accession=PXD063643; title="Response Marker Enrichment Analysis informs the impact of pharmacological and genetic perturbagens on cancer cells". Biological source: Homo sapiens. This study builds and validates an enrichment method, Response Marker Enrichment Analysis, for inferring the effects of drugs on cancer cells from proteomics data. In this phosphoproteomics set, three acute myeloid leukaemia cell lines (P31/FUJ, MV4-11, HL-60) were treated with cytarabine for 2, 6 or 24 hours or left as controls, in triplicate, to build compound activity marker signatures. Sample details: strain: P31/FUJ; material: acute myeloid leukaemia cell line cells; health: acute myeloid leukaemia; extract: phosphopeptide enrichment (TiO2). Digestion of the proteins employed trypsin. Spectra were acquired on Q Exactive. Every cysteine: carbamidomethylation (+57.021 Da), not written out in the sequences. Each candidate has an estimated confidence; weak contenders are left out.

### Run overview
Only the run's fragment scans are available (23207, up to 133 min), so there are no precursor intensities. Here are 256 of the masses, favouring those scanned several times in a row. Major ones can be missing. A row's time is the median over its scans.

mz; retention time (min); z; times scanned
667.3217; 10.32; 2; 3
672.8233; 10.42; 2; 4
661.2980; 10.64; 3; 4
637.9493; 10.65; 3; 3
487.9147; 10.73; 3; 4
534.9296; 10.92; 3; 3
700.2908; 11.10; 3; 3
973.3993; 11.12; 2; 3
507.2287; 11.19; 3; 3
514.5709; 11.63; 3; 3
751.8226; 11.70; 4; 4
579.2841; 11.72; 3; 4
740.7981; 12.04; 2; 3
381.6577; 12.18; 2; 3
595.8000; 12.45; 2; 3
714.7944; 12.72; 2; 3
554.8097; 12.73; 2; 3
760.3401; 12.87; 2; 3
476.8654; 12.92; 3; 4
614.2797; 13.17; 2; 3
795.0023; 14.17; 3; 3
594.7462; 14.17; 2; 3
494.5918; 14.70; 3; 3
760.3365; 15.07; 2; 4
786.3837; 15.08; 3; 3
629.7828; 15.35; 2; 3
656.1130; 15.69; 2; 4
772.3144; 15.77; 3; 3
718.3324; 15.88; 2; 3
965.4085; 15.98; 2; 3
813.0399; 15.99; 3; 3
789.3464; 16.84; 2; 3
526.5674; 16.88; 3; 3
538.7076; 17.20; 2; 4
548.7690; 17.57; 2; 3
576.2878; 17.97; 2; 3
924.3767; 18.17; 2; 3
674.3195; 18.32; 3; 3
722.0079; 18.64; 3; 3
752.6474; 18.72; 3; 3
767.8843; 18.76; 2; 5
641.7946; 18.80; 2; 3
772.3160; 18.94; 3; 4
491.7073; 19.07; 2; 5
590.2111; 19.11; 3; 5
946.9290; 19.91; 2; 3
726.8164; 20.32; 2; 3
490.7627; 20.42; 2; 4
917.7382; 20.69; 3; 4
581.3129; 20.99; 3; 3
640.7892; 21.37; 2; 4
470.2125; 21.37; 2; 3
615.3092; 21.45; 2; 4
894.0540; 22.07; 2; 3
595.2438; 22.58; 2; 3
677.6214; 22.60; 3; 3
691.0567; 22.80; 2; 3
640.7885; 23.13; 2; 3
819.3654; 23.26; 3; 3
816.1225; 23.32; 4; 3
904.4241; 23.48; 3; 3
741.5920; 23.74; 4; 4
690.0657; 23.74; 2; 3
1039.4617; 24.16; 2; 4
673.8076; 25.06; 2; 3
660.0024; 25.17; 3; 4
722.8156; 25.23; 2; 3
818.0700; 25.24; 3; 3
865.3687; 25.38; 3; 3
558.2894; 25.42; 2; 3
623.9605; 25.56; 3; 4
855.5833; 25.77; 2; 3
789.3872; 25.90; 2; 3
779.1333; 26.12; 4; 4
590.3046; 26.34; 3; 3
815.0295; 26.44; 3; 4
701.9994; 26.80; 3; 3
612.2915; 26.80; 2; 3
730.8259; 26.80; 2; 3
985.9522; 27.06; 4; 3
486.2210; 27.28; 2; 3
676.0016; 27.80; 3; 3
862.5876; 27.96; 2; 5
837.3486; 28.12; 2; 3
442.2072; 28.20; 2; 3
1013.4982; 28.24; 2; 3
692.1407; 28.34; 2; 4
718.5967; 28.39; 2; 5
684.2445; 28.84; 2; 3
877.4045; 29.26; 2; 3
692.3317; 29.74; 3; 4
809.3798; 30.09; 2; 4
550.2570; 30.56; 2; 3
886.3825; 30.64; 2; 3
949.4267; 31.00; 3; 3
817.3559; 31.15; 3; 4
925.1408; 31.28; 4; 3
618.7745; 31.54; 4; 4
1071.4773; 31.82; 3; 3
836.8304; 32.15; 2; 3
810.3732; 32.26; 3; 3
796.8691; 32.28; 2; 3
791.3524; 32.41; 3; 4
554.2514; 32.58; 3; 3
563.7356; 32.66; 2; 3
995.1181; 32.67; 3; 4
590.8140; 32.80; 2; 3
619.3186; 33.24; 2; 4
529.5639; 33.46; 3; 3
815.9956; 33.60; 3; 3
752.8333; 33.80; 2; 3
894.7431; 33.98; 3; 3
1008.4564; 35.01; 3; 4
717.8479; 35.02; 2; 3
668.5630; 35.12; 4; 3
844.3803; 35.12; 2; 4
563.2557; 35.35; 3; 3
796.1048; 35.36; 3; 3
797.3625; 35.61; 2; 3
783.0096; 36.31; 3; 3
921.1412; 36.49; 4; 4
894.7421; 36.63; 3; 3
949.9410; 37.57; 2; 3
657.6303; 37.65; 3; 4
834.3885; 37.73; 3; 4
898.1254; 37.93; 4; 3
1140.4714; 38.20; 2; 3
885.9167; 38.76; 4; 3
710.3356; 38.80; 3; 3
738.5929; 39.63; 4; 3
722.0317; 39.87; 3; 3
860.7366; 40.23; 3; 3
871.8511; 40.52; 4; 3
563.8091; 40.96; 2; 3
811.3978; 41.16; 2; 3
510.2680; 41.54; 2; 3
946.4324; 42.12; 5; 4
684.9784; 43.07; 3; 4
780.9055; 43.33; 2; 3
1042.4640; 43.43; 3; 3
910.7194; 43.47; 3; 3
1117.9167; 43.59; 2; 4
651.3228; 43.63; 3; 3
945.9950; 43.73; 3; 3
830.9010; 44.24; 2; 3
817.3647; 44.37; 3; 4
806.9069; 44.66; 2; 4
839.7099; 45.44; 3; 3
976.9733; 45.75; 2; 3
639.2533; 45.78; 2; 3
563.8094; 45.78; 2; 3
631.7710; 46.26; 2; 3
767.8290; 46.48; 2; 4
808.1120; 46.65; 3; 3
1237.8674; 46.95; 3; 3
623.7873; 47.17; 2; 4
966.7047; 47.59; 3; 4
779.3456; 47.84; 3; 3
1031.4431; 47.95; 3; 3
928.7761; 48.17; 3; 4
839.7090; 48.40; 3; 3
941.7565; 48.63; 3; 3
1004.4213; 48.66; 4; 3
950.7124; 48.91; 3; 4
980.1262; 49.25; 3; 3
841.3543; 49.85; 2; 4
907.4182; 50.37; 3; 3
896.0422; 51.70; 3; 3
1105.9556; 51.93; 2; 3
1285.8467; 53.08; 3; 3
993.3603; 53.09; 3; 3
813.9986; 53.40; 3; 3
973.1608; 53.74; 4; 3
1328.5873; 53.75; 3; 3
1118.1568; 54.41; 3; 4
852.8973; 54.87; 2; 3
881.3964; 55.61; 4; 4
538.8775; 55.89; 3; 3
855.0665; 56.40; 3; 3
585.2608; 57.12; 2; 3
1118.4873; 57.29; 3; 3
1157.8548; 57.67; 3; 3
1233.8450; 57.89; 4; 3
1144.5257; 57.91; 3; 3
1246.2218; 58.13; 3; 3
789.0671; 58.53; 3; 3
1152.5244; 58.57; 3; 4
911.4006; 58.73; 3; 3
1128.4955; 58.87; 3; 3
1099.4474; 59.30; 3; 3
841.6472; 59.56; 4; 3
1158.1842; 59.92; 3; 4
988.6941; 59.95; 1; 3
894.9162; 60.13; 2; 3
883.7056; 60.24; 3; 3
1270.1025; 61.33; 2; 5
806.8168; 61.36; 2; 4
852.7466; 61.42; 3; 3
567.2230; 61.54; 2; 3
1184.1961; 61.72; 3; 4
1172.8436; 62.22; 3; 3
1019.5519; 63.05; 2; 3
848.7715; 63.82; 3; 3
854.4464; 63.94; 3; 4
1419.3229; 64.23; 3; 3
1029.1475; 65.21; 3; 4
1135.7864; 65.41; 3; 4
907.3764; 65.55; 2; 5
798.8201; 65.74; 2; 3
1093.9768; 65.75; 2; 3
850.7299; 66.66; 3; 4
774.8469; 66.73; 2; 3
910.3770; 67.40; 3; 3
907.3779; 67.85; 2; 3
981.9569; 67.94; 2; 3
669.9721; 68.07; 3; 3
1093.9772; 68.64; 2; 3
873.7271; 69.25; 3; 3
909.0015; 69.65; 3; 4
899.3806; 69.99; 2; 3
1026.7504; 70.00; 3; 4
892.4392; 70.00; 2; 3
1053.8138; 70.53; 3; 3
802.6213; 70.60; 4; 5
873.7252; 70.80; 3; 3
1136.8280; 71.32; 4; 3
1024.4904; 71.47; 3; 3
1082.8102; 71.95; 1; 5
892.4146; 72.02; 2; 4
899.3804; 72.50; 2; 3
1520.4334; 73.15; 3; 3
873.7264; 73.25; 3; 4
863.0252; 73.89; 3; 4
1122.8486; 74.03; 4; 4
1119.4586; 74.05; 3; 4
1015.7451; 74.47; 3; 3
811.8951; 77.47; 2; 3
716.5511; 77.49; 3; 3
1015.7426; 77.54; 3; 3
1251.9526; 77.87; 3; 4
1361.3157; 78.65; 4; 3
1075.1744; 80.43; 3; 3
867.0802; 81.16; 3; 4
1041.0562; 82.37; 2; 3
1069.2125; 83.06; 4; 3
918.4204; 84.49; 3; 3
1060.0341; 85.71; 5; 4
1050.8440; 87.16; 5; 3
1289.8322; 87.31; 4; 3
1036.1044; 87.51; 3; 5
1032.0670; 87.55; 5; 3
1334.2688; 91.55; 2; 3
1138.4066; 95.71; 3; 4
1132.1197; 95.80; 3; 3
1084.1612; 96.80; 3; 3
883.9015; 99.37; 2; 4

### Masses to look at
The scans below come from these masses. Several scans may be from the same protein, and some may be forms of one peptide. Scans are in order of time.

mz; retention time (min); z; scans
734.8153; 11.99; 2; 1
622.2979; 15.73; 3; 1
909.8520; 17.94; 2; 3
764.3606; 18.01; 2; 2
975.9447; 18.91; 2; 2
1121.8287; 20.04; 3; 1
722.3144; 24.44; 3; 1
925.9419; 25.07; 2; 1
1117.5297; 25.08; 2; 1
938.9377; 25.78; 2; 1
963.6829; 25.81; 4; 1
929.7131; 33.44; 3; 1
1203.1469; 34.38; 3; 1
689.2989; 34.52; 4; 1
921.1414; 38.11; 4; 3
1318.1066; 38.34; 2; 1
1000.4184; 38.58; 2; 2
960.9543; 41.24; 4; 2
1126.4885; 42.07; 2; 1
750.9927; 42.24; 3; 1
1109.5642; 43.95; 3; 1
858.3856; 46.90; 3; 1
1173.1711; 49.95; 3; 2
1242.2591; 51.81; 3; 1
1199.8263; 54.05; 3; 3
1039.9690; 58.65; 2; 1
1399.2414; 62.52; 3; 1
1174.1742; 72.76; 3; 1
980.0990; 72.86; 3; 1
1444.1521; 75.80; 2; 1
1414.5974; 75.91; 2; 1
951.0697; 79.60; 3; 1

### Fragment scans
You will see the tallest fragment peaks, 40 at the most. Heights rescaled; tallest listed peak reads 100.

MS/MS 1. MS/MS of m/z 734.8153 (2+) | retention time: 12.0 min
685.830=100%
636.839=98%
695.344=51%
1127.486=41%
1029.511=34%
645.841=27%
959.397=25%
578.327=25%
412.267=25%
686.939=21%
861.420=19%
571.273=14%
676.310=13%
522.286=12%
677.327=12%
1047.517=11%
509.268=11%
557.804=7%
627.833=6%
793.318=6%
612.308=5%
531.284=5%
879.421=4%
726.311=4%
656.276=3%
Assignments: 571.273 [y10-H3PO4++], 578.327 [y6-H3PO4], 612.308 [b6], 676.310 [y6], 685.830 [parent-H3PO4++], 695.344 [b7-H3PO4], 726.311 [parent-NH3++], 793.318 [b7], 959.397 [b9-H3PO4], 1127.486 [b11-H3PO4]
First choice: ASAPERT(+79.97)PS(+79.97)PAPK
Certainty: fairly high
Lower-ranked matches: none in contention

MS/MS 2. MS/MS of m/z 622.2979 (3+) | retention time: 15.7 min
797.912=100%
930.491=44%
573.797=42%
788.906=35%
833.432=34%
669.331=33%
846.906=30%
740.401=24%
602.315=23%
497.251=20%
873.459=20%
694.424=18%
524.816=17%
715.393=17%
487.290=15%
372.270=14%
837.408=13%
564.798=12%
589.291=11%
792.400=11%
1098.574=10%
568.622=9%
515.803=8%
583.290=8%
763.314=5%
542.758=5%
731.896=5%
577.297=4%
Assignments: 487.290 [y4], 583.290 [b6-NH3], 602.315 [y5], 669.331 [b7-H3PO4], 715.393 [y6], 740.401 [y15-H3PO4++], 797.912 [y16-H3PO4++], 833.432 [y17-H3PO4++], 837.408 [b9-H3PO4], 846.906 [y16++], 873.459 [y8], 930.491 [y9], 1098.574 [y11]
First choice: TADGRVS(+79.97)PAGGTLDDKPK
Certainty: high
Lower-ranked matches: none in contention

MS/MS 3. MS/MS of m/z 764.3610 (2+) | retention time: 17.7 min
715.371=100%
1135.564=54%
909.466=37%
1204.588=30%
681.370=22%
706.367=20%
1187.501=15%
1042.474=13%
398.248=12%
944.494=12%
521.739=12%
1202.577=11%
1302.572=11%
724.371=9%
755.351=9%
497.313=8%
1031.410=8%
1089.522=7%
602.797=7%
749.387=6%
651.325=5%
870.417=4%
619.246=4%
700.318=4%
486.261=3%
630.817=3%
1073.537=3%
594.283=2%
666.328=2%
Assignments: 497.313 [y5], 602.797 [y12-H3PO4++], 619.246 [b5], 651.325 [y13-H3PO4++], 700.318 [y13++], 715.371 [parent-H3PO4++], 755.351 [parent-H2O++], 909.466 [y9], 1031.410 [b9], 1089.522 [b11-H3PO4], 1135.564 [y11], 1187.501 [b11], 1204.588 [y12-H3PO4], 1302.572 [y12]
First choice: KPS(+79.97)PEPEGEVGPPK
Certainty: fairly high
Lower-ranked matches: none in contention

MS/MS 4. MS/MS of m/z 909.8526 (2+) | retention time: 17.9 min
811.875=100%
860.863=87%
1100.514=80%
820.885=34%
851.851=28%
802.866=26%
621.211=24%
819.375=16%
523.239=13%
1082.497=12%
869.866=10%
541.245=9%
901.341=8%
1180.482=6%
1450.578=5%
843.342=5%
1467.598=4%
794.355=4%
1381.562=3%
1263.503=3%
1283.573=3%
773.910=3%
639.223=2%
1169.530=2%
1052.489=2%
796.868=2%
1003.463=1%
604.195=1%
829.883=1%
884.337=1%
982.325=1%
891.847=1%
Assignments: 541.245 [b5-H3PO4], 621.211 [b5-H2O], 639.223 [b5], 819.375 [y7], 860.863 [parent-H3PO4++], 901.341 [parent-NH3++], 982.325 [b8-H2O], 1082.497 [y10-H3PO4], 1169.530 [y11-H3PO4], 1180.482 [y10], 1283.573 [y12-H3PO4], 1381.562 [y12], 1450.578 [y13-H3PO4]
First choice: RNS(+79.97)NSPPS(+79.97)PSSMNQR
Certainty: medium
Lower-ranked matches: RNS(+79.97)NS(+79.97)PPSPSSMNQR (very low)
The site of the modification is ambiguous.

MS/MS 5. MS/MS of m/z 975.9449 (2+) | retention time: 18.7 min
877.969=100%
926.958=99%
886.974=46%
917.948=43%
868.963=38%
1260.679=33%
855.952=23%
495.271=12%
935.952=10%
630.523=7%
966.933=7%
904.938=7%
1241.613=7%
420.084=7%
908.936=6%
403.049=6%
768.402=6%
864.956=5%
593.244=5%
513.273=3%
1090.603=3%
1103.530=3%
Assignments: 495.271 [y5-H3PO4], 593.244 [y5], 768.402 [b8], 926.958 [parent-H3PO4++], 966.933 [parent-H2O++], 1090.603 [b11], 1241.613 [y11-H3PO4], 1260.679 [b13-H3PO4]
First choice: AGLGSPERPPKTS(+79.97)PGS(+79.97)PR
Certainty: low
Lower-ranked matches: none in contention

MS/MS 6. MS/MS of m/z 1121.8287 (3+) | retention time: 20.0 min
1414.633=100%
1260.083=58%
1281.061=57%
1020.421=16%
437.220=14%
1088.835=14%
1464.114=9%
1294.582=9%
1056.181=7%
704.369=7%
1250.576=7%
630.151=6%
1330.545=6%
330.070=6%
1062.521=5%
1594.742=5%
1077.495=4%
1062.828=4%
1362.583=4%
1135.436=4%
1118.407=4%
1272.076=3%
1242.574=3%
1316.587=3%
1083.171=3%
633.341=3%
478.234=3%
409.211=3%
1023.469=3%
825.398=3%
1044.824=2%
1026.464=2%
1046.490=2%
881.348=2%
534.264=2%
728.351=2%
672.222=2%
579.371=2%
Assignments: 437.220 [b4], 478.234 [y4], 534.264 [b5], 633.341 [b6], 704.369 [b7], 1020.421 [y10-H3PO4], 1088.835 [parent-H3PO4+++], 1118.407 [y10], 1135.436 [y11-H3PO4], 1281.061 [y24-H3PO4++], 1316.587 [y25-H3PO4++], 1414.633 [y27-H3PO4++]
First choice: VAHEPVAPPEDKESESEAKVDGETAS(+79.97)DSESR with an M+1 precursor
Certainty: very low
Lower-ranked matches: VAHEPVAPPEDKESESEAKVDGET(+79.97)ASDSESR with an M+1 precursor (very low); VAHEPVAPPEDKESESEAKVDGETASDS(+79.97)ESR with an M+1 precursor (very low); VAHEPVAPPEDKESESEAKVDGETASDSES(+79.97)R with an M+1 precursor (very low)
The site of the modification is ambiguous.

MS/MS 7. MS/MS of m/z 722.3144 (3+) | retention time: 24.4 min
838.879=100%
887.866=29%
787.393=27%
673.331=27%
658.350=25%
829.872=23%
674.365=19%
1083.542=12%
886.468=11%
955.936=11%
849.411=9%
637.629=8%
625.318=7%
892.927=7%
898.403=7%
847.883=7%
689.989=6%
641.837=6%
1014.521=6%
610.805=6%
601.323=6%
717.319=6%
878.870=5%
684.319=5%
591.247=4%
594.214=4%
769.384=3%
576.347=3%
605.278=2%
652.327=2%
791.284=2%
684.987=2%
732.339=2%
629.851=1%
Assignments: 591.247 [b11-H3PO4++], 594.214 [internal PEDDH], 601.323 [y5], 610.805 [y11-H3PO4++], 658.350 [y6], 717.319 [y12++], 732.339 [b7], 769.384 [y7-H2O], 787.393 [y7], 838.879 [y15-H3PO4++], 878.870 [y15-H2O++], 886.468 [y8], 887.866 [y15++], 955.936 [y17-H3PO4++], 1014.521 [y9], 1083.542 [y10-H3PO4]
First choice: GVPHPEDDHS(+79.97)QVEGPESLR
Certainty: high
Lower-ranked matches: none in contention

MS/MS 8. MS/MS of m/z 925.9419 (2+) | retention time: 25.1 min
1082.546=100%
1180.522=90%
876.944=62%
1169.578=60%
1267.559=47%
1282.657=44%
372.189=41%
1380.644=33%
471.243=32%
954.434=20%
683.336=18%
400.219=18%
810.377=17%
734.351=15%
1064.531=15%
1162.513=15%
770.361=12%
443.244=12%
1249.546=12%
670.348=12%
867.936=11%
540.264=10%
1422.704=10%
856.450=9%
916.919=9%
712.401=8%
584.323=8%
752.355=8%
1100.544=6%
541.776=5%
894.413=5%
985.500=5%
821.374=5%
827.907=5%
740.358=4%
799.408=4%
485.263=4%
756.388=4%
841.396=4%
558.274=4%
Assignments: 400.219 [y4-H3PO4], 471.243 [b4], 541.776 [y11-H3PO4++], 584.323 [b5], 712.401 [y7-H3PO4], 740.358 [y14++], 810.377 [y7], 856.450 [y9-H3PO4], 876.944 [parent-H3PO4++], 954.434 [y9], 985.500 [y10-H3PO4], 1082.546 [y11-H3PO4], 1162.513 [y11-H2O], 1169.578 [y12-H3PO4], 1180.522 [y11], 1249.546 [y12-H2O], 1267.559 [y12], 1282.657 [y13-H3PO4], 1380.644 [y13], 1422.704 [b14-H3PO4]
First choice: IEEVLSPEGSPSKS(+79.97)PSK
Certainty: medium
Lower-ranked matches: IEEVLSPEGSPSKSPS(+79.97)K (very low)
The site of the modification is ambiguous.

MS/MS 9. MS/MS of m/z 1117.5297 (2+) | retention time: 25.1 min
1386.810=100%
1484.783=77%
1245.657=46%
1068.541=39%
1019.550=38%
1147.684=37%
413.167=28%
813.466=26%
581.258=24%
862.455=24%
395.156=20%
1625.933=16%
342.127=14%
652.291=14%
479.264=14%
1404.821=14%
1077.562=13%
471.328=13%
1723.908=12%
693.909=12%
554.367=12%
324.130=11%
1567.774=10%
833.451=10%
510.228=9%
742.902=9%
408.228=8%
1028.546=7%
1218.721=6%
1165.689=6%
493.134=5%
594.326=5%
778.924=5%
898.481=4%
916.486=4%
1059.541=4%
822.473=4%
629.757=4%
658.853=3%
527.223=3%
Assignments: 342.127 [b3-H3PO4], 413.167 [b4-H3PO4], 471.328 [y4], 479.264 [internal PAAPAA], 493.134 [b4-H2O], 554.367 [y5-H3PO4], 581.258 [b6-H3PO4], 594.326 [internal PAPAEK], 652.291 [b7-H3PO4], 658.853 [y12++], 693.909 [y14-H3PO4++], 742.902 [y14++], 813.466 [y17-H3PO4++], 862.455 [y17++], 1068.541 [parent-H3PO4++], 1077.562 [y9], 1147.684 [y11-H3PO4], 1218.721 [y12-H3PO4], 1245.657 [y11], 1386.810 [y14-H3PO4], 1484.783 [y14], 1625.933 [y17-H3PO4], 1723.908 [y17]
First choice: (+42.01)-S(+79.97)ETAPAAPAAPAPAEKT(+79.97)PVKK
Certainty: medium
Lower-ranked matches: (+42.01)-SET(+79.97)APAAPAAPAPAEKT(+79.97)PVKK (very low)
The site of the modification is ambiguous.

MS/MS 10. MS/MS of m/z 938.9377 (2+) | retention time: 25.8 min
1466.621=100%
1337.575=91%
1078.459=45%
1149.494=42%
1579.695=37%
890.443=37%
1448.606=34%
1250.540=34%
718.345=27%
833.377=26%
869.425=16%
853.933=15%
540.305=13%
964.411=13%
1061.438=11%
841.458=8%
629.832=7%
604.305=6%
Assignments: 540.305 [b5], 604.305 [y5], 718.345 [y6], 833.377 [y7], 964.411 [y8], 1061.438 [y9-NH3], 1078.459 [y9], 1149.494 [y10], 1250.540 [y11], 1337.575 [y12], 1448.606 [y13-H2O], 1466.621 [y13], 1579.695 [y14]
First choice: SPLIESTANMDNNQSQK
Certainty: high
Lower-ranked matches: none in contention

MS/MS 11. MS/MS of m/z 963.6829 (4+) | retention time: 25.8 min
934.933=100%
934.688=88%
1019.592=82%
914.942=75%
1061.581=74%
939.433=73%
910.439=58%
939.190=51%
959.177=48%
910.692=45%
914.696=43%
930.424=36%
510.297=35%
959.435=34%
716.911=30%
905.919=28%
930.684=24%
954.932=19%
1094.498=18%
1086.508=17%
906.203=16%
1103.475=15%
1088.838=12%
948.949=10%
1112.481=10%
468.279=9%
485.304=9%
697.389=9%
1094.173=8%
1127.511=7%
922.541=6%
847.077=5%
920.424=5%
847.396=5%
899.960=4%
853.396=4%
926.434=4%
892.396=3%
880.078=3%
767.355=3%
Assignments: 468.279 [y4-NH3], 485.304 [y4], 510.297 [y9++], 697.389 [y6], 716.911 [y13++], 899.960 [y16-H3PO4++], 922.541 [y8], 939.190 [parent-H3PO4++++], 939.433 [parent-H3PO4++++ 13C], 948.949 [y16++], 959.177 [parent-H2O++++], 959.435 [parent-NH3++++], 1019.592 [y9], 1086.508 [y19-H3PO4++]
First choice: ESEKS(+79.97)LENETLNKEEDCHS(+79.97)PTSKPPKPDQPLK
Certainty: very low
Lower-ranked matches: ES(+79.97)EKSLENETLNKEEDCHS(+79.97)PTSKPPKPDQPLK (very low); ESEKSLENET(+79.97)LNKEEDCHS(+79.97)PTSKPPKPDQPLK (very low)
The site of the modification is ambiguous.

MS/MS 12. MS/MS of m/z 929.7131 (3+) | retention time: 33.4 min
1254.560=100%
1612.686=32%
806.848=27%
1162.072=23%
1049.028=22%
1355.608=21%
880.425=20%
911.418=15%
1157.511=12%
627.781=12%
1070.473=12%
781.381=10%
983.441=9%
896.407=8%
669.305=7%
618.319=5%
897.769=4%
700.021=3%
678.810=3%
Assignments: 618.319 [y5], 627.781 [y11++], 669.305 [y12-H2O++], 781.381 [y6], 806.848 [y14++], 896.407 [y7], 983.441 [y8], 1070.473 [y9], 1157.511 [y10], 1254.560 [y11], 1355.608 [y12], 1612.686 [y14]
First choice: S(+79.97)SSSVTTSETQPCTPSSSDYSDLQR
Certainty: very low
Lower-ranked matches: SSS(+79.97)SVTTSETQPCTPSSSDYSDLQR (very low); SSSS(+79.97)VTTSETQPCTPSSSDYSDLQR (very low); SS(+79.97)SSVTTSETQPCTPSSSDYSDLQR (very low)
The site of the modification is ambiguous.

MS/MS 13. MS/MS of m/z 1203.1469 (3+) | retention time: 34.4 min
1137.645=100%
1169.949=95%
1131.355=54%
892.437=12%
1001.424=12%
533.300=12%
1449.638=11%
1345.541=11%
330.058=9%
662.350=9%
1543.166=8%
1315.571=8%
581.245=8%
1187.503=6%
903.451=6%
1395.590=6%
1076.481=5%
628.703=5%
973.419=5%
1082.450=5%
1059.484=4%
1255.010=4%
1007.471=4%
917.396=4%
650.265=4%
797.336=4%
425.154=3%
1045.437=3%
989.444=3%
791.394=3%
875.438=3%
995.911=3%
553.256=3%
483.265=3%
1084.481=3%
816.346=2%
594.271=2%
Assignments: 425.154 [b3], 483.265 [b5-H3PO4], 533.300 [y5], 581.245 [b5], 650.265 [b6-H2O], 662.350 [y6], 791.394 [y7], 797.336 [b7-H2O], 892.437 [y8], 903.451 [b8-H3PO4], 989.444 [y9-H2O], 1001.424 [b8], 1007.471 [y9], 1076.481 [y10-H3PO4], 1082.450 [y19-H3PO4++], 1084.481 [b9-H2O], 1345.541 [b11], 1449.638 [b13-H3PO4]
First choice: RS(+79.97)TGVSFWTQDSDENEQEQQS(+79.97)DTEEGSNKK with an M+1 precursor
Certainty: low
Lower-ranked matches: RST(+79.97)GVSFWTQDSDENEQEQQS(+79.97)DTEEGSNKK with an M+1 precursor (very low)
The site of the modification is ambiguous.

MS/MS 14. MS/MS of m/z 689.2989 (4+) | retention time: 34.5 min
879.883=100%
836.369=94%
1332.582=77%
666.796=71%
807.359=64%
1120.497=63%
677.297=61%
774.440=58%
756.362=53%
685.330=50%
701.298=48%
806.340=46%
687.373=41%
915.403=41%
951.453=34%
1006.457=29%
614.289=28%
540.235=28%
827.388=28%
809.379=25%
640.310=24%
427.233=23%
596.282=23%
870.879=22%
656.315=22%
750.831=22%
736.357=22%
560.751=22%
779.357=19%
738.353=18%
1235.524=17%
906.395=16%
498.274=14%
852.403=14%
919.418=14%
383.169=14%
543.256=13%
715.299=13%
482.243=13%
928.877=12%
Assignments: 383.169 [b6-H2O], 540.235 [y4], 543.256 [b8], 560.751 [y9++], 596.282 [b9-H2O], 614.289 [b9], 666.796 [y11++], 677.297 [y5], 685.330 [b10], 701.298 [y12-H3PO4++], 738.353 [b11-H2O], 750.831 [y13-H3PO4++], 756.362 [b11], 779.357 [y14-H3PO4++], 806.340 [y6], 809.379 [b12-H2O], 827.388 [b12], 836.369 [y16-H3PO4++], 879.883 [y17-H3PO4++], 915.403 [y18-H3PO4++], 919.418 [y7], 928.877 [y17++], 1006.457 [y8], 1120.497 [y9], 1235.524 [y10], 1332.582 [y11]
First choice: GGGSAAAAAAAAASGGGVS(+79.97)PDNSIEHSDYR
Certainty: high
Lower-ranked matches: none in contention

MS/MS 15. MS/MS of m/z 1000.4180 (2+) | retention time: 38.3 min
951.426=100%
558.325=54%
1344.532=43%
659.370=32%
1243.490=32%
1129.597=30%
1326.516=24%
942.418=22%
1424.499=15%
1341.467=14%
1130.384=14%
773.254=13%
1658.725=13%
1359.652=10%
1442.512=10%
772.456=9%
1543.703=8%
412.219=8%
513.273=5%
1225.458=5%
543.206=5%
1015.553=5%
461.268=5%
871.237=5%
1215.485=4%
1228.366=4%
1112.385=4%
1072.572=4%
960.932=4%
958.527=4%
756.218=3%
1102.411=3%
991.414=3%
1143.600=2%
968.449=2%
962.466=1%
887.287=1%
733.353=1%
Assignments: 412.219 [internal PSNI], 461.268 [y4], 543.206 [b5-H3PO4], 558.325 [y5], 659.370 [y6], 756.218 [b6], 772.456 [y7], 773.254 [b7-H3PO4], 871.237 [b7], 887.287 [b9-H3PO4], 951.426 [parent-H3PO4++], 958.527 [y8], 991.414 [parent-H2O++], 1015.553 [y9], 1072.572 [y10], 1129.597 [y11], 1130.384 [b11-H3PO4], 1228.366 [b11], 1243.490 [b12-H3PO4], 1341.467 [b12], 1344.532 [b13-H3PO4], 1359.652 [y13], 1424.499 [b13-H2O], 1442.512 [b13], 1543.703 [y15-H3PO4], 1658.725 [y16-H3PO4]
First choice: KDDS(+79.97)DDDGGGWITPSNIK
Certainty: high
Lower-ranked matches: none in contention

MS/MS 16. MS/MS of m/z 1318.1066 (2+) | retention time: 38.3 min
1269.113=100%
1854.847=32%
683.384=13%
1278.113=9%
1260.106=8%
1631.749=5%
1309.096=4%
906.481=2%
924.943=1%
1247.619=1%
Assignments: 683.384 [y6], 906.481 [y9-H3PO4], 924.943 [y17-H3PO4++], 1269.113 [parent-H3PO4++], 1309.096 [parent-H2O++], 1631.749 [b14], 1854.847 [b17-H3PO4]
First choice: ALVEFESNPEETREPGS(+79.97)PPSVQR
Certainty: low
Lower-ranked matches: none in contention

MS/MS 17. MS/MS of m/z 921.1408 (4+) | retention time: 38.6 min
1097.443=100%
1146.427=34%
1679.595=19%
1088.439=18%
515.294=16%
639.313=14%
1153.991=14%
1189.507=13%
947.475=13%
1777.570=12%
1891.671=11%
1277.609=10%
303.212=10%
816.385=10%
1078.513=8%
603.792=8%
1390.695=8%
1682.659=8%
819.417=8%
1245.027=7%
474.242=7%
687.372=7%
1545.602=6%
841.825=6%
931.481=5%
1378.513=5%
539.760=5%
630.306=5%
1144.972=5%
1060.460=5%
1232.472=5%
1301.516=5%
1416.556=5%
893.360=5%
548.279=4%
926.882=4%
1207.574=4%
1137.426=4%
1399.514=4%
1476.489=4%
Assignments: 303.212 [y2], 474.242 [b9++], 515.294 [y4], 539.760 [b10++], 603.792 [b11++], 630.306 [b12-H2O++], 639.313 [b12++], 816.385 [y7], 819.417 [b8], 841.825 [y15-H3PO4++], 926.882 [y17-H3PO4++], 947.475 [b9], 1060.460 [y9], 1078.513 [b10], 1097.443 [y20-H3PO4++], 1137.426 [y20-H2O++], 1146.427 [y20++], 1153.991 [y21-H3PO4++], 1189.507 [y22-H3PO4++], 1245.027 [b23-H2O++], 1277.609 [b12], 1301.516 [y12-H3PO4], 1390.695 [b13], 1399.514 [y12], 1416.556 [y13-H3PO4], 1545.602 [y14-H3PO4], 1682.659 [y15-H3PO4]
First choice: M(+15.99)LPHAPGVQMQAIPEDAVHEDS(+79.97)GDEDGEDPDKR
Certainty: fairly high
Lower-ranked matches: none in contention

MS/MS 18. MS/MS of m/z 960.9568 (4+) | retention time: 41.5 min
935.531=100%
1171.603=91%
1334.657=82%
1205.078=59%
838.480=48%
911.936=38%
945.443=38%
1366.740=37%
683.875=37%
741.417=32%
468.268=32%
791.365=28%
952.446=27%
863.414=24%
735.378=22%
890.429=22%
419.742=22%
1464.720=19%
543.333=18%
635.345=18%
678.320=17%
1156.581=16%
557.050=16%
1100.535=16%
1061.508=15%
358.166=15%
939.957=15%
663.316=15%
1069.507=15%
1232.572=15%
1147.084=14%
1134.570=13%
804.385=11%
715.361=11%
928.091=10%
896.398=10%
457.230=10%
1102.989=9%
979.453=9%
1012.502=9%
Assignments: 358.166 [b3], 419.742 [y8++], 457.230 [b4], 468.268 [y9++], 543.333 [y5], 635.345 [y13-H3PO4++], 663.316 [internal PPAYAY], 683.875 [y14-H3PO4++], 741.417 [y7], 838.480 [y8], 935.531 [y9], 1171.603 [b11], 1205.078 [y24-H3PO4++], 1334.657 [b12], 1366.740 [y14-H3PO4], 1464.720 [y14]
First choice: LEDVSKPPAYAYPAT(+79.97)PSSHPTSPPPAS(+79.97)PPPTPGITR
Certainty: low
Lower-ranked matches: LEDVSKPPAYAYPATPSSHPTS(+79.97)PPPAS(+79.97)PPPTPGITR (very low); LEDVSKPPAYAYPATPS(+79.97)SHPTSPPPAS(+79.97)PPPTPGITR (very low); LEDVSKPPAYAYPATPSS(+79.97)HPTSPPPAS(+79.97)PPPTPGITR (very low)
The site of the modification is ambiguous.

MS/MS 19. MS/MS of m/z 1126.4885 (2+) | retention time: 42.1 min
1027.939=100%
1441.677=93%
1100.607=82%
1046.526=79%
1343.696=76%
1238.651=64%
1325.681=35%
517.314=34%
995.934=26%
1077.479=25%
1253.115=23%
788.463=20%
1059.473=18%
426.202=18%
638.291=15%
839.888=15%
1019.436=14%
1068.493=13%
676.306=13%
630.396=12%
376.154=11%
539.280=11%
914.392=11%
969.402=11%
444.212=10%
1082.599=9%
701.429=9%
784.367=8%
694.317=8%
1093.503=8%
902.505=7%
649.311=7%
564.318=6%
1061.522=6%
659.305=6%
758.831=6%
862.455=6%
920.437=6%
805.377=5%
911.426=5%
Assignments: 517.314 [y4], 630.396 [y5], 701.429 [y6], 788.463 [y7], 805.377 [y15-H2O++], 902.505 [y8], 911.426 [y17-NH3++], 1082.599 [y10-H2O], 1100.607 [y10], 1343.696 [y13-H3PO4], 1441.677 [y13]
First choice: TGSS(+79.97)PNSVSSS(+79.97)PTNSAITQLR with an M+1 precursor
Certainty: low
Lower-ranked matches: TGS(+79.97)SPNSVSSS(+79.97)PTNSAITQLR with an M+1 precursor (very low); T(+79.97)GSSPNSVSSS(+79.97)PTNSAITQLR with an M+1 precursor (very low); TGSS(+79.97)PNSVSS(+79.97)SPTNSAITQLR with an M+1 precursor (very low)
The site of the modification is ambiguous.

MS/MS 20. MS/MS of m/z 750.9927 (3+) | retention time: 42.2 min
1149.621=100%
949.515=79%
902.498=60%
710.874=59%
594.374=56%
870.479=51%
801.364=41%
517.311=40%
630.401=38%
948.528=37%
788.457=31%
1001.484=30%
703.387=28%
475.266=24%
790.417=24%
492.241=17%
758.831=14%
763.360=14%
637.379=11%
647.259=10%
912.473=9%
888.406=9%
Assignments: none made
First choice: none found

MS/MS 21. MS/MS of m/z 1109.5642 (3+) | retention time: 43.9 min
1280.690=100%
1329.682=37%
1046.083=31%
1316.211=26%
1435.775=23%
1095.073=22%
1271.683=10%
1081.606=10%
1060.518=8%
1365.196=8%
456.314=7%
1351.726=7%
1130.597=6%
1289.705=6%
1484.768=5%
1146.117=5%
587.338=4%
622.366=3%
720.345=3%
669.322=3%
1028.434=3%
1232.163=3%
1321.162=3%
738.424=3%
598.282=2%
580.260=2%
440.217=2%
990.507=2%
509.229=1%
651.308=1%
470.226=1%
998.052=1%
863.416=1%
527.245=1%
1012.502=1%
Assignments: 470.226 [internal PTAEA], 509.229 [b6-H2O], 527.245 [b6], 598.282 [b7], 622.366 [y6-H3PO4], 651.308 [b8-H2O], 669.322 [b8], 720.345 [y6], 1046.083 [y20-H3PO4++], 1081.606 [y21-H3PO4++], 1095.073 [y20++], 1130.597 [y21++], 1146.117 [y22-H3PO4++], 1232.163 [y24-H3PO4++], 1280.690 [y25-H3PO4++], 1316.211 [y26-H3PO4++], 1321.162 [y25-NH3++], 1329.682 [y25++], 1351.726 [y27-H3PO4++], 1365.196 [y26++], 1435.775 [y29-H3PO4++], 1484.768 [y29++]
First choice: ESAAPAAAPTAEAPPPSVVTRPEPQALPS(+79.97)PAIR
Certainty: fairly high
Lower-ranked matches: none in contention

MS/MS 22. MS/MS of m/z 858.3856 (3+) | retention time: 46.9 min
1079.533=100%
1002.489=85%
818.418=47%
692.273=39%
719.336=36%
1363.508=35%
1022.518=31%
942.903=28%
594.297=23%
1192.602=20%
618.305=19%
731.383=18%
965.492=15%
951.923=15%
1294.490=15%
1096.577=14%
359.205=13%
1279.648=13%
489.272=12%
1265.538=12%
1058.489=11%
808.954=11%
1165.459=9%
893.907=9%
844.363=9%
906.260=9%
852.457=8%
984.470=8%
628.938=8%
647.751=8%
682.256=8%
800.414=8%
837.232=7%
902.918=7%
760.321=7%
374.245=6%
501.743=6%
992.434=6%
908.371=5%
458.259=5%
Assignments: 374.245 [y3], 458.259 [b5], 489.272 [y4], 618.305 [y5], 647.751 [b12++], 682.256 [b13-H2O++], 731.383 [y6], 800.414 [y7-H2O], 818.418 [y7], 965.492 [y8], 1022.518 [y9], 1079.533 [y10], 1165.459 [b11], 1192.602 [y11], 1279.648 [y12], 1294.490 [b12], 1363.508 [b13-H2O]
First choice: SSALVS(+79.97)SHSDNESLGGFSIEDVQK
Certainty: low
Lower-ranked matches: SSALVSS(+79.97)HSDNESLGGFSIEDVQK (very low); SSALVSSHS(+79.97)DNESLGGFSIEDVQK (very low)
The site of the modification is ambiguous.

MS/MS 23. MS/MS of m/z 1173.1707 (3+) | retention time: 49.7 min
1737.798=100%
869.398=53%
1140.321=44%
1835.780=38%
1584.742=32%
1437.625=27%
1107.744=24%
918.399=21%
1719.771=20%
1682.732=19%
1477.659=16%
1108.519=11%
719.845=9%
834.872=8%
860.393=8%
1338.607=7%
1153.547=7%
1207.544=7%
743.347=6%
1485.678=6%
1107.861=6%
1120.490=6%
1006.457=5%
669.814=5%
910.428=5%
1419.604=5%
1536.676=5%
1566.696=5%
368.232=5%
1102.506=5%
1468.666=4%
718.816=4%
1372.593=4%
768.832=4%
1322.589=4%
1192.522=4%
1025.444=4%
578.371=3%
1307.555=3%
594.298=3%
Assignments: 368.232 [b4-H3PO4], 578.371 [b6-H3PO4], 669.814 [b13-H3PO4++], 719.845 [y13-H3PO4++], 743.347 [b14-H3PO4++], 768.832 [y13++], 869.398 [y16-H3PO4++], 910.428 [y8-H3PO4], 918.399 [y16++], 1006.457 [b9], 1025.444 [y9-H3PO4], 1153.547 [y10-H3PO4], 1192.522 [b11], 1207.544 [y22-H3PO4++], 1307.555 [b12], 1338.607 [b13-H3PO4], 1372.593 [y25-H3PO4++], 1477.659 [y27-H3PO4++], 1485.678 [b14-H3PO4], 1536.676 [y13], 1584.742 [b15-H3PO4], 1682.732 [b15], 1737.798 [y16-H3PO4], 1835.780 [y16]
First choice: VKAS(+79.97)PITNDGEDEFVPSDGLDKDEYTFS(+79.97)PGK
Certainty: medium
Lower-ranked matches: VKAS(+79.97)PITNDGEDEFVPSDGLDKDEYT(+79.97)FSPGK (very low)
The site of the modification is ambiguous.

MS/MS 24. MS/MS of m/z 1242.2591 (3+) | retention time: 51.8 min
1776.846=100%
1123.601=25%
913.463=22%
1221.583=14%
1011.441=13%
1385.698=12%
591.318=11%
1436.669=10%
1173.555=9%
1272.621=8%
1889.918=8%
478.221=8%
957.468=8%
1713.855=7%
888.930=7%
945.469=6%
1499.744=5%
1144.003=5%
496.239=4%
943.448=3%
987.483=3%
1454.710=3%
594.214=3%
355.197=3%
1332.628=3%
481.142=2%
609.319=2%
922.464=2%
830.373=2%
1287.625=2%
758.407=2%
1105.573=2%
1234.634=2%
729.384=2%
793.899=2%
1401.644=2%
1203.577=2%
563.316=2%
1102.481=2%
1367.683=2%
Assignments: 355.197 [internal PEK], 793.899 [b17++], 913.463 [y8-H3PO4], 957.468 [b21++], 987.483 [b11], 1011.441 [y8], 1123.601 [y10-H3PO4], 1173.555 [b13], 1203.577 [y10-H2O], 1221.583 [y10], 1272.621 [b14], 1332.628 [y11-H2O], 1367.683 [b15-H2O], 1385.698 [b15], 1454.710 [y13-H3PO4], 1499.744 [b16], 1713.855 [y16-H3PO4]
First choice: VGGTKPAGGDFGEVLNSAANASATTTEPLPEKT(+79.97)QESL
Certainty: low
Lower-ranked matches: VGGTKPAGGDFGEVLNSAANASATTTEPLPEKTQES(+79.97)L (low)
The site of the modification is ambiguous.

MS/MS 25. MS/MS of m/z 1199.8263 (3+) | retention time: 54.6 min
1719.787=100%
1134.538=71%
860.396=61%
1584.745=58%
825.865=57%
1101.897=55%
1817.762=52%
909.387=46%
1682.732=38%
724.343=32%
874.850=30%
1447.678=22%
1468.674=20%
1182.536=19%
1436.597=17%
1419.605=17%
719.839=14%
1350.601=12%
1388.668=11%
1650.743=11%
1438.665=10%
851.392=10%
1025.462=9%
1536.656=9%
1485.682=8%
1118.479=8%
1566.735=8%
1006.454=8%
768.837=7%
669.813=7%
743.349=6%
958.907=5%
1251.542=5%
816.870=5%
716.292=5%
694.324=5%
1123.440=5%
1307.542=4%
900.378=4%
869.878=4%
Assignments: 669.813 [b13-H3PO4++], 716.292 [y6], 719.839 [y13-H3PO4++], 743.349 [b14-H3PO4++], 768.837 [y13++], 909.387 [y16-H3PO4++], 958.907 [y17-H3PO4++], 1006.454 [b9], 1025.462 [y9-H3PO4], 1123.440 [y9], 1251.542 [y10], 1307.542 [b12], 1436.597 [b13], 1438.665 [y13-H3PO4], 1485.682 [b14-H3PO4], 1536.656 [y13], 1584.745 [b15-H3PO4], 1682.732 [b15], 1817.762 [y16-H3PO4]
First choice: VKAS(+79.97)PITNDGEDEFVPS(+79.97)DGLDKDEYTFS(+79.97)PGK
Certainty: medium
Lower-ranked matches: VKAS(+79.97)PITNDGEDEFVPS(+79.97)DGLDKDEYT(+79.97)FSPGK (very low); VKASPIT(+79.97)NDGEDEFVPS(+79.97)DGLDKDEYTFS(+79.97)PGK (very low)
The site of the modification is ambiguous.

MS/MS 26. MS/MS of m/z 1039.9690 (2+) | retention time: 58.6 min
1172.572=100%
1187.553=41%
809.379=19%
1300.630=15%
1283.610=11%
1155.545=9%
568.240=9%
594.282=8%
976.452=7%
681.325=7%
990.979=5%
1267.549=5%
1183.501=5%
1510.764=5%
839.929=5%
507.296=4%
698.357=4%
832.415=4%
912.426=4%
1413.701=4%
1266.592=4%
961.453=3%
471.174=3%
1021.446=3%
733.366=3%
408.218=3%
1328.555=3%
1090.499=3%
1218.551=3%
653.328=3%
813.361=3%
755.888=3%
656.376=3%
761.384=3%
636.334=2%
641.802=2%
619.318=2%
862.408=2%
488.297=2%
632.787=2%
Assignments: 568.240 [b5-H3PO4], 619.318 [y5], 681.325 [b6-H3PO4], 698.357 [y12-H2O++], 733.366 [y6], 755.888 [y13++], 809.379 [b7-H3PO4], 839.929 [y15-H3PO4++], 862.408 [y7], 976.452 [y8], 990.979 [parent-H3PO4++], 1155.545 [y10-NH3], 1172.572 [y10], 1283.610 [y11-NH3], 1300.630 [y11], 1328.555 [b11-H2O], 1413.701 [y12], 1510.764 [y13]
First choice: (+42.01)-MEVS(+79.97)PLQPVNENMQVNK
Certainty: high
Lower-ranked matches: none in contention

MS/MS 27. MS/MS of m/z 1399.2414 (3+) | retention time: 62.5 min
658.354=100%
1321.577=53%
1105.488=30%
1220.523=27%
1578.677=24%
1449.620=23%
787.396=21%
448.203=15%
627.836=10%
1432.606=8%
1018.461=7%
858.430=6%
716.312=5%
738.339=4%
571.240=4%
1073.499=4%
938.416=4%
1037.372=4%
Assignments: 571.240 [internal PSQEE], 658.354 [y6], 716.312 [y13-H2O++], 738.339 [b7-H3PO4], 787.396 [y7], 858.430 [y8], 938.416 [b9-H3PO4], 1018.461 [y9], 1105.488 [y10], 1220.523 [y11], 1321.577 [y12], 1432.606 [y13-NH3], 1449.620 [y13], 1578.677 [y14]
First choice: NLS(+79.97)PSQEEAGLEDGVSGEIS(+79.97)DTELEQTDSCAEPLSEGR
Certainty: very low
Lower-ranked matches: NLS(+79.97)PSQEEAGLEDGVS(+79.97)GEISDTELEQTDSCAEPLSEGR (very low); NLS(+79.97)PSQEEAGLEDGVSGEISDT(+79.97)ELEQTDSCAEPLSEGR (very low); NLSPS(+79.97)QEEAGLEDGVSGEIS(+79.97)DTELEQTDSCAEPLSEGR (very low)
The site of the modification is ambiguous.

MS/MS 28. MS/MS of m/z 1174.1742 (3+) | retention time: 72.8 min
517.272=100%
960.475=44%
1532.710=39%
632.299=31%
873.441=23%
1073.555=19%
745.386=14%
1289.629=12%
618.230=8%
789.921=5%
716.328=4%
Assignments: 517.272 [y5], 632.299 [y6], 745.386 [y7], 873.441 [y8], 960.475 [y9], 1073.555 [y10], 1289.629 [y12], 1532.710 [y14]
First choice: S(+79.97)PSSDLDTDAEGDDFELLDQSELSQLDPASSR with an M+1 precursor
Certainty: low
Lower-ranked matches: SPSS(+79.97)DLDTDAEGDDFELLDQSELSQLDPASSR with an M+1 precursor (very low); SPS(+79.97)SDLDTDAEGDDFELLDQSELSQLDPASSR with an M+1 precursor (very low); SPSSDLDT(+79.97)DAEGDDFELLDQSELSQLDPASSR with an M+1 precursor (very low)
The site of the modification is ambiguous.

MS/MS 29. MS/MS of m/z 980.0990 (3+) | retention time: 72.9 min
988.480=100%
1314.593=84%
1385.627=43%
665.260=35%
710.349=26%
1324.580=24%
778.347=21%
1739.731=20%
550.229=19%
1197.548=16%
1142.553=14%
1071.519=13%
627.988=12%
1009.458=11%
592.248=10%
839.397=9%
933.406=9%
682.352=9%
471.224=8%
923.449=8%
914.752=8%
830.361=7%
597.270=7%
Assignments: 471.224 [internal PMIE], 550.229 [y4], 597.270 [b6], 665.260 [y5], 710.349 [b7], 778.347 [y6], 839.397 [b8], 988.480 [y8], 1009.458 [b10-H2O], 1071.519 [y9-H3PO4], 1142.553 [y10-H3PO4], 1314.593 [y12-H3PO4], 1324.580 [b13-H2O], 1385.627 [y13-H3PO4]
First choice: PSPSPMIESTPMSIAGDAT(+79.97)PLLDEMDR
Certainty: fairly high
Lower-ranked matches: none in contention

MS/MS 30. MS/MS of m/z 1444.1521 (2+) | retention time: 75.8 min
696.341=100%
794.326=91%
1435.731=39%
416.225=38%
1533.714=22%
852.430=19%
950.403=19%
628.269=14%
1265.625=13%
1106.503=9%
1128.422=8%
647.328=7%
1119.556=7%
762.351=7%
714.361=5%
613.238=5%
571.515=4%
Assignments: 416.225 [y4], 647.328 [internal PYCLL], 696.341 [y8-H3PO4], 794.326 [y8], 852.430 [y10-H3PO4], 950.403 [y10], 1106.503 [y12], 1128.422 [b10], 1265.625 [y14-H3PO4], 1435.731 [y16-H3PO4], 1533.714 [y16]
First choice: DVSGFSDPYCLLGIEQGVGVPGGS(+79.97)PGSR
Certainty: fairly high
Lower-ranked matches: none in contention

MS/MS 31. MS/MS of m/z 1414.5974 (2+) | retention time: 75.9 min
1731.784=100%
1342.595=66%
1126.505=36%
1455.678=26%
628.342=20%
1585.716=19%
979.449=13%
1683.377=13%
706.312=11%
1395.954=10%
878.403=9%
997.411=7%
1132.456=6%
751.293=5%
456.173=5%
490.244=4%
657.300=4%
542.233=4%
Assignments: 456.173 [b5-H3PO4], 490.244 [y3], 706.312 [y5], 878.403 [y7], 979.449 [y8], 997.411 [b10-H3PO4], 1126.505 [y9], 1342.595 [y11], 1455.678 [y12], 1731.784 [y14]
First choice: AADS(+79.97)EPESEVFEITDFTTASEWER with an M+2 precursor
Certainty: low
Lower-ranked matches: AADSEPES(+79.97)EVFEITDFTTASEWER with an M+2 precursor (low)
The site of the modification is ambiguous.

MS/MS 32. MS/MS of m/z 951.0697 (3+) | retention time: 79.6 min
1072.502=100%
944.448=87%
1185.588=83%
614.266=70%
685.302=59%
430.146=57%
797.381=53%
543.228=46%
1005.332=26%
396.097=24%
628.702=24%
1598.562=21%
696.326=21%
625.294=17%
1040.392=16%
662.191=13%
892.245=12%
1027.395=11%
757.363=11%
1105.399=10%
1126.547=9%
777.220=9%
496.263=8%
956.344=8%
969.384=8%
Assignments: 396.097 [b3], 625.294 [y5], 696.326 [y6], 797.381 [y7], 944.448 [y8], 969.384 [b9-H3PO4], 1072.502 [y9], 1185.588 [y10]
First choice: S(+79.97)PMMPENAENEGDALLQFTAEFSSR
Certainty: fairly high
Lower-ranked matches: none in contention

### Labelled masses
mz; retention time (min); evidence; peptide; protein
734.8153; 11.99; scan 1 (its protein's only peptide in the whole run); ASAPERT(+79.97)PS(+79.97)PAPK; NSUN5P2 (or a close relative) (rests on one peptide)
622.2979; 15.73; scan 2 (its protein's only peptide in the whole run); TADGRVS(+79.97)PAGGTLDDKPK; BBX (rests on one peptide)
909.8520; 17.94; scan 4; RNS(+79.97)NSPPS(+79.97)PSSMNQR (site uncertain); IRF2BP2
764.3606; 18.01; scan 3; KPS(+79.97)PEPEGEVGPPK; IRF2BP2
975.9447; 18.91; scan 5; AGLGSPERPPKTS(+79.97)PGS(+79.97)PR (uncertain); CCDC86, if the peptide is right
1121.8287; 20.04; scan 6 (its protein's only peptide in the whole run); VAHEPVAPPEDKESESEAKVDGETAS(+79.97)DSESR with an M+1 precursor (only a guess); CDS2, if the peptide is right (rests on one peptide)
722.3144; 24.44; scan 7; GVPHPEDDHS(+79.97)QVEGPESLR; PDXDC1
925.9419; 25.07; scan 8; IEEVLSPEGSPSKS(+79.97)PSK (site uncertain); ADD3
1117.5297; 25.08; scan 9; (+42.01)-S(+79.97)ETAPAAPAAPAPAEKT(+79.97)PVKK (site uncertain); H1-4
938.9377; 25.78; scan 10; SPLIESTANMDNNQSQK; PPP1R12A
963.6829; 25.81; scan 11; ESEKS(+79.97)LENETLNKEEDCHS(+79.97)PTSKPPKPDQPLK (only a guess); EIF4B, if the peptide is right
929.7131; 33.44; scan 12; S(+79.97)SSSVTTSETQPCTPSSSDYSDLQR (only a guess); VASP, if the peptide is right
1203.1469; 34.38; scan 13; RS(+79.97)TGVSFWTQDSDENEQEQQS(+79.97)DTEEGSNKK with an M+1 precursor (uncertain); PPP1R12A, if the peptide is right
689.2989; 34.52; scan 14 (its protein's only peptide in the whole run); GGGSAAAAAAAAASGGGVS(+79.97)PDNSIEHSDYR; PBX2 (rests on one peptide)
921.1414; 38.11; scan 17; M(+15.99)LPHAPGVQMQAIPEDAVHEDS(+79.97)GDEDGEDPDKR; HDAC2
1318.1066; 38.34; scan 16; ALVEFESNPEETREPGS(+79.97)PPSVQR (uncertain); CCDC86, if the peptide is right
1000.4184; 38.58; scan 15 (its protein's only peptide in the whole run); KDDS(+79.97)DDDGGGWITPSNIK; NOB1 (rests on one peptide)
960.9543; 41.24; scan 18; LEDVSKPPAYAYPAT(+79.97)PSSHPTSPPPAS(+79.97)PPPTPGITR (site uncertain); TNRC18
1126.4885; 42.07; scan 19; TGSS(+79.97)PNSVSSS(+79.97)PTNSAITQLR with an M+1 precursor (uncertain); ZEB2, if the peptide is right
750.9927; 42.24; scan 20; unknown; -
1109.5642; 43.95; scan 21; ESAAPAAAPTAEAPPPSVVTRPEPQALPS(+79.97)PAIR; DDX17
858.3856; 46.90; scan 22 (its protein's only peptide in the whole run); SSALVS(+79.97)SHSDNESLGGFSIEDVQK (site uncertain); PHF6 (rests on one peptide)
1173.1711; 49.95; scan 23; VKAS(+79.97)PITNDGEDEFVPSDGLDKDEYTFS(+79.97)PGK (site uncertain); TOP2B
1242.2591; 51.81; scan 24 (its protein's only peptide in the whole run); VGGTKPAGGDFGEVLNSAANASATTTEPLPEKT(+79.97)QESL (site uncertain); TPD52 (rests on one peptide)
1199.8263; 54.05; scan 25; VKAS(+79.97)PITNDGEDEFVPS(+79.97)DGLDKDEYTFS(+79.97)PGK (site uncertain); TOP2B
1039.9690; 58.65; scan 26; (+42.01)-MEVS(+79.97)PLQPVNENMQVNK; TOP2A
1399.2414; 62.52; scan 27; NLS(+79.97)PSQEEAGLEDGVSGEIS(+79.97)DTELEQTDSCAEPLSEGR (only a guess); PARN, if the peptide is right
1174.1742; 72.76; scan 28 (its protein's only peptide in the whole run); S(+79.97)PSSDLDTDAEGDDFELLDQSELSQLDPASSR with an M+1 precursor (site uncertain); RETREG3 (rests on one peptide)
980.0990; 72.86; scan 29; PSPSPMIESTPMSIAGDAT(+79.97)PLLDEMDR; SUPT6H
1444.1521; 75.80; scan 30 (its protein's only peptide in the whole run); DVSGFSDPYCLLGIEQGVGVPGGS(+79.97)PGSR; UNC13D (rests on one peptide)
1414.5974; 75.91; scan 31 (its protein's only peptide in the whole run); AADS(+79.97)EPESEVFEITDFTTASEWER with an M+2 precursor (site uncertain); RAB3GAP1 (rests on one peptide)
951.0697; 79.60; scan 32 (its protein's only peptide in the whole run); S(+79.97)PMMPENAENEGDALLQFTAEFSSR; FAF1 (rests on one peptide)

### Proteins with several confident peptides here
- Scans 3 and 4: 2 peptides of Interferon regulatory factor 2-binding protein 2 (IRF2BP2, Q7Z5L9). These scans cover residues 358-371 and 453-467 of its 587 residues.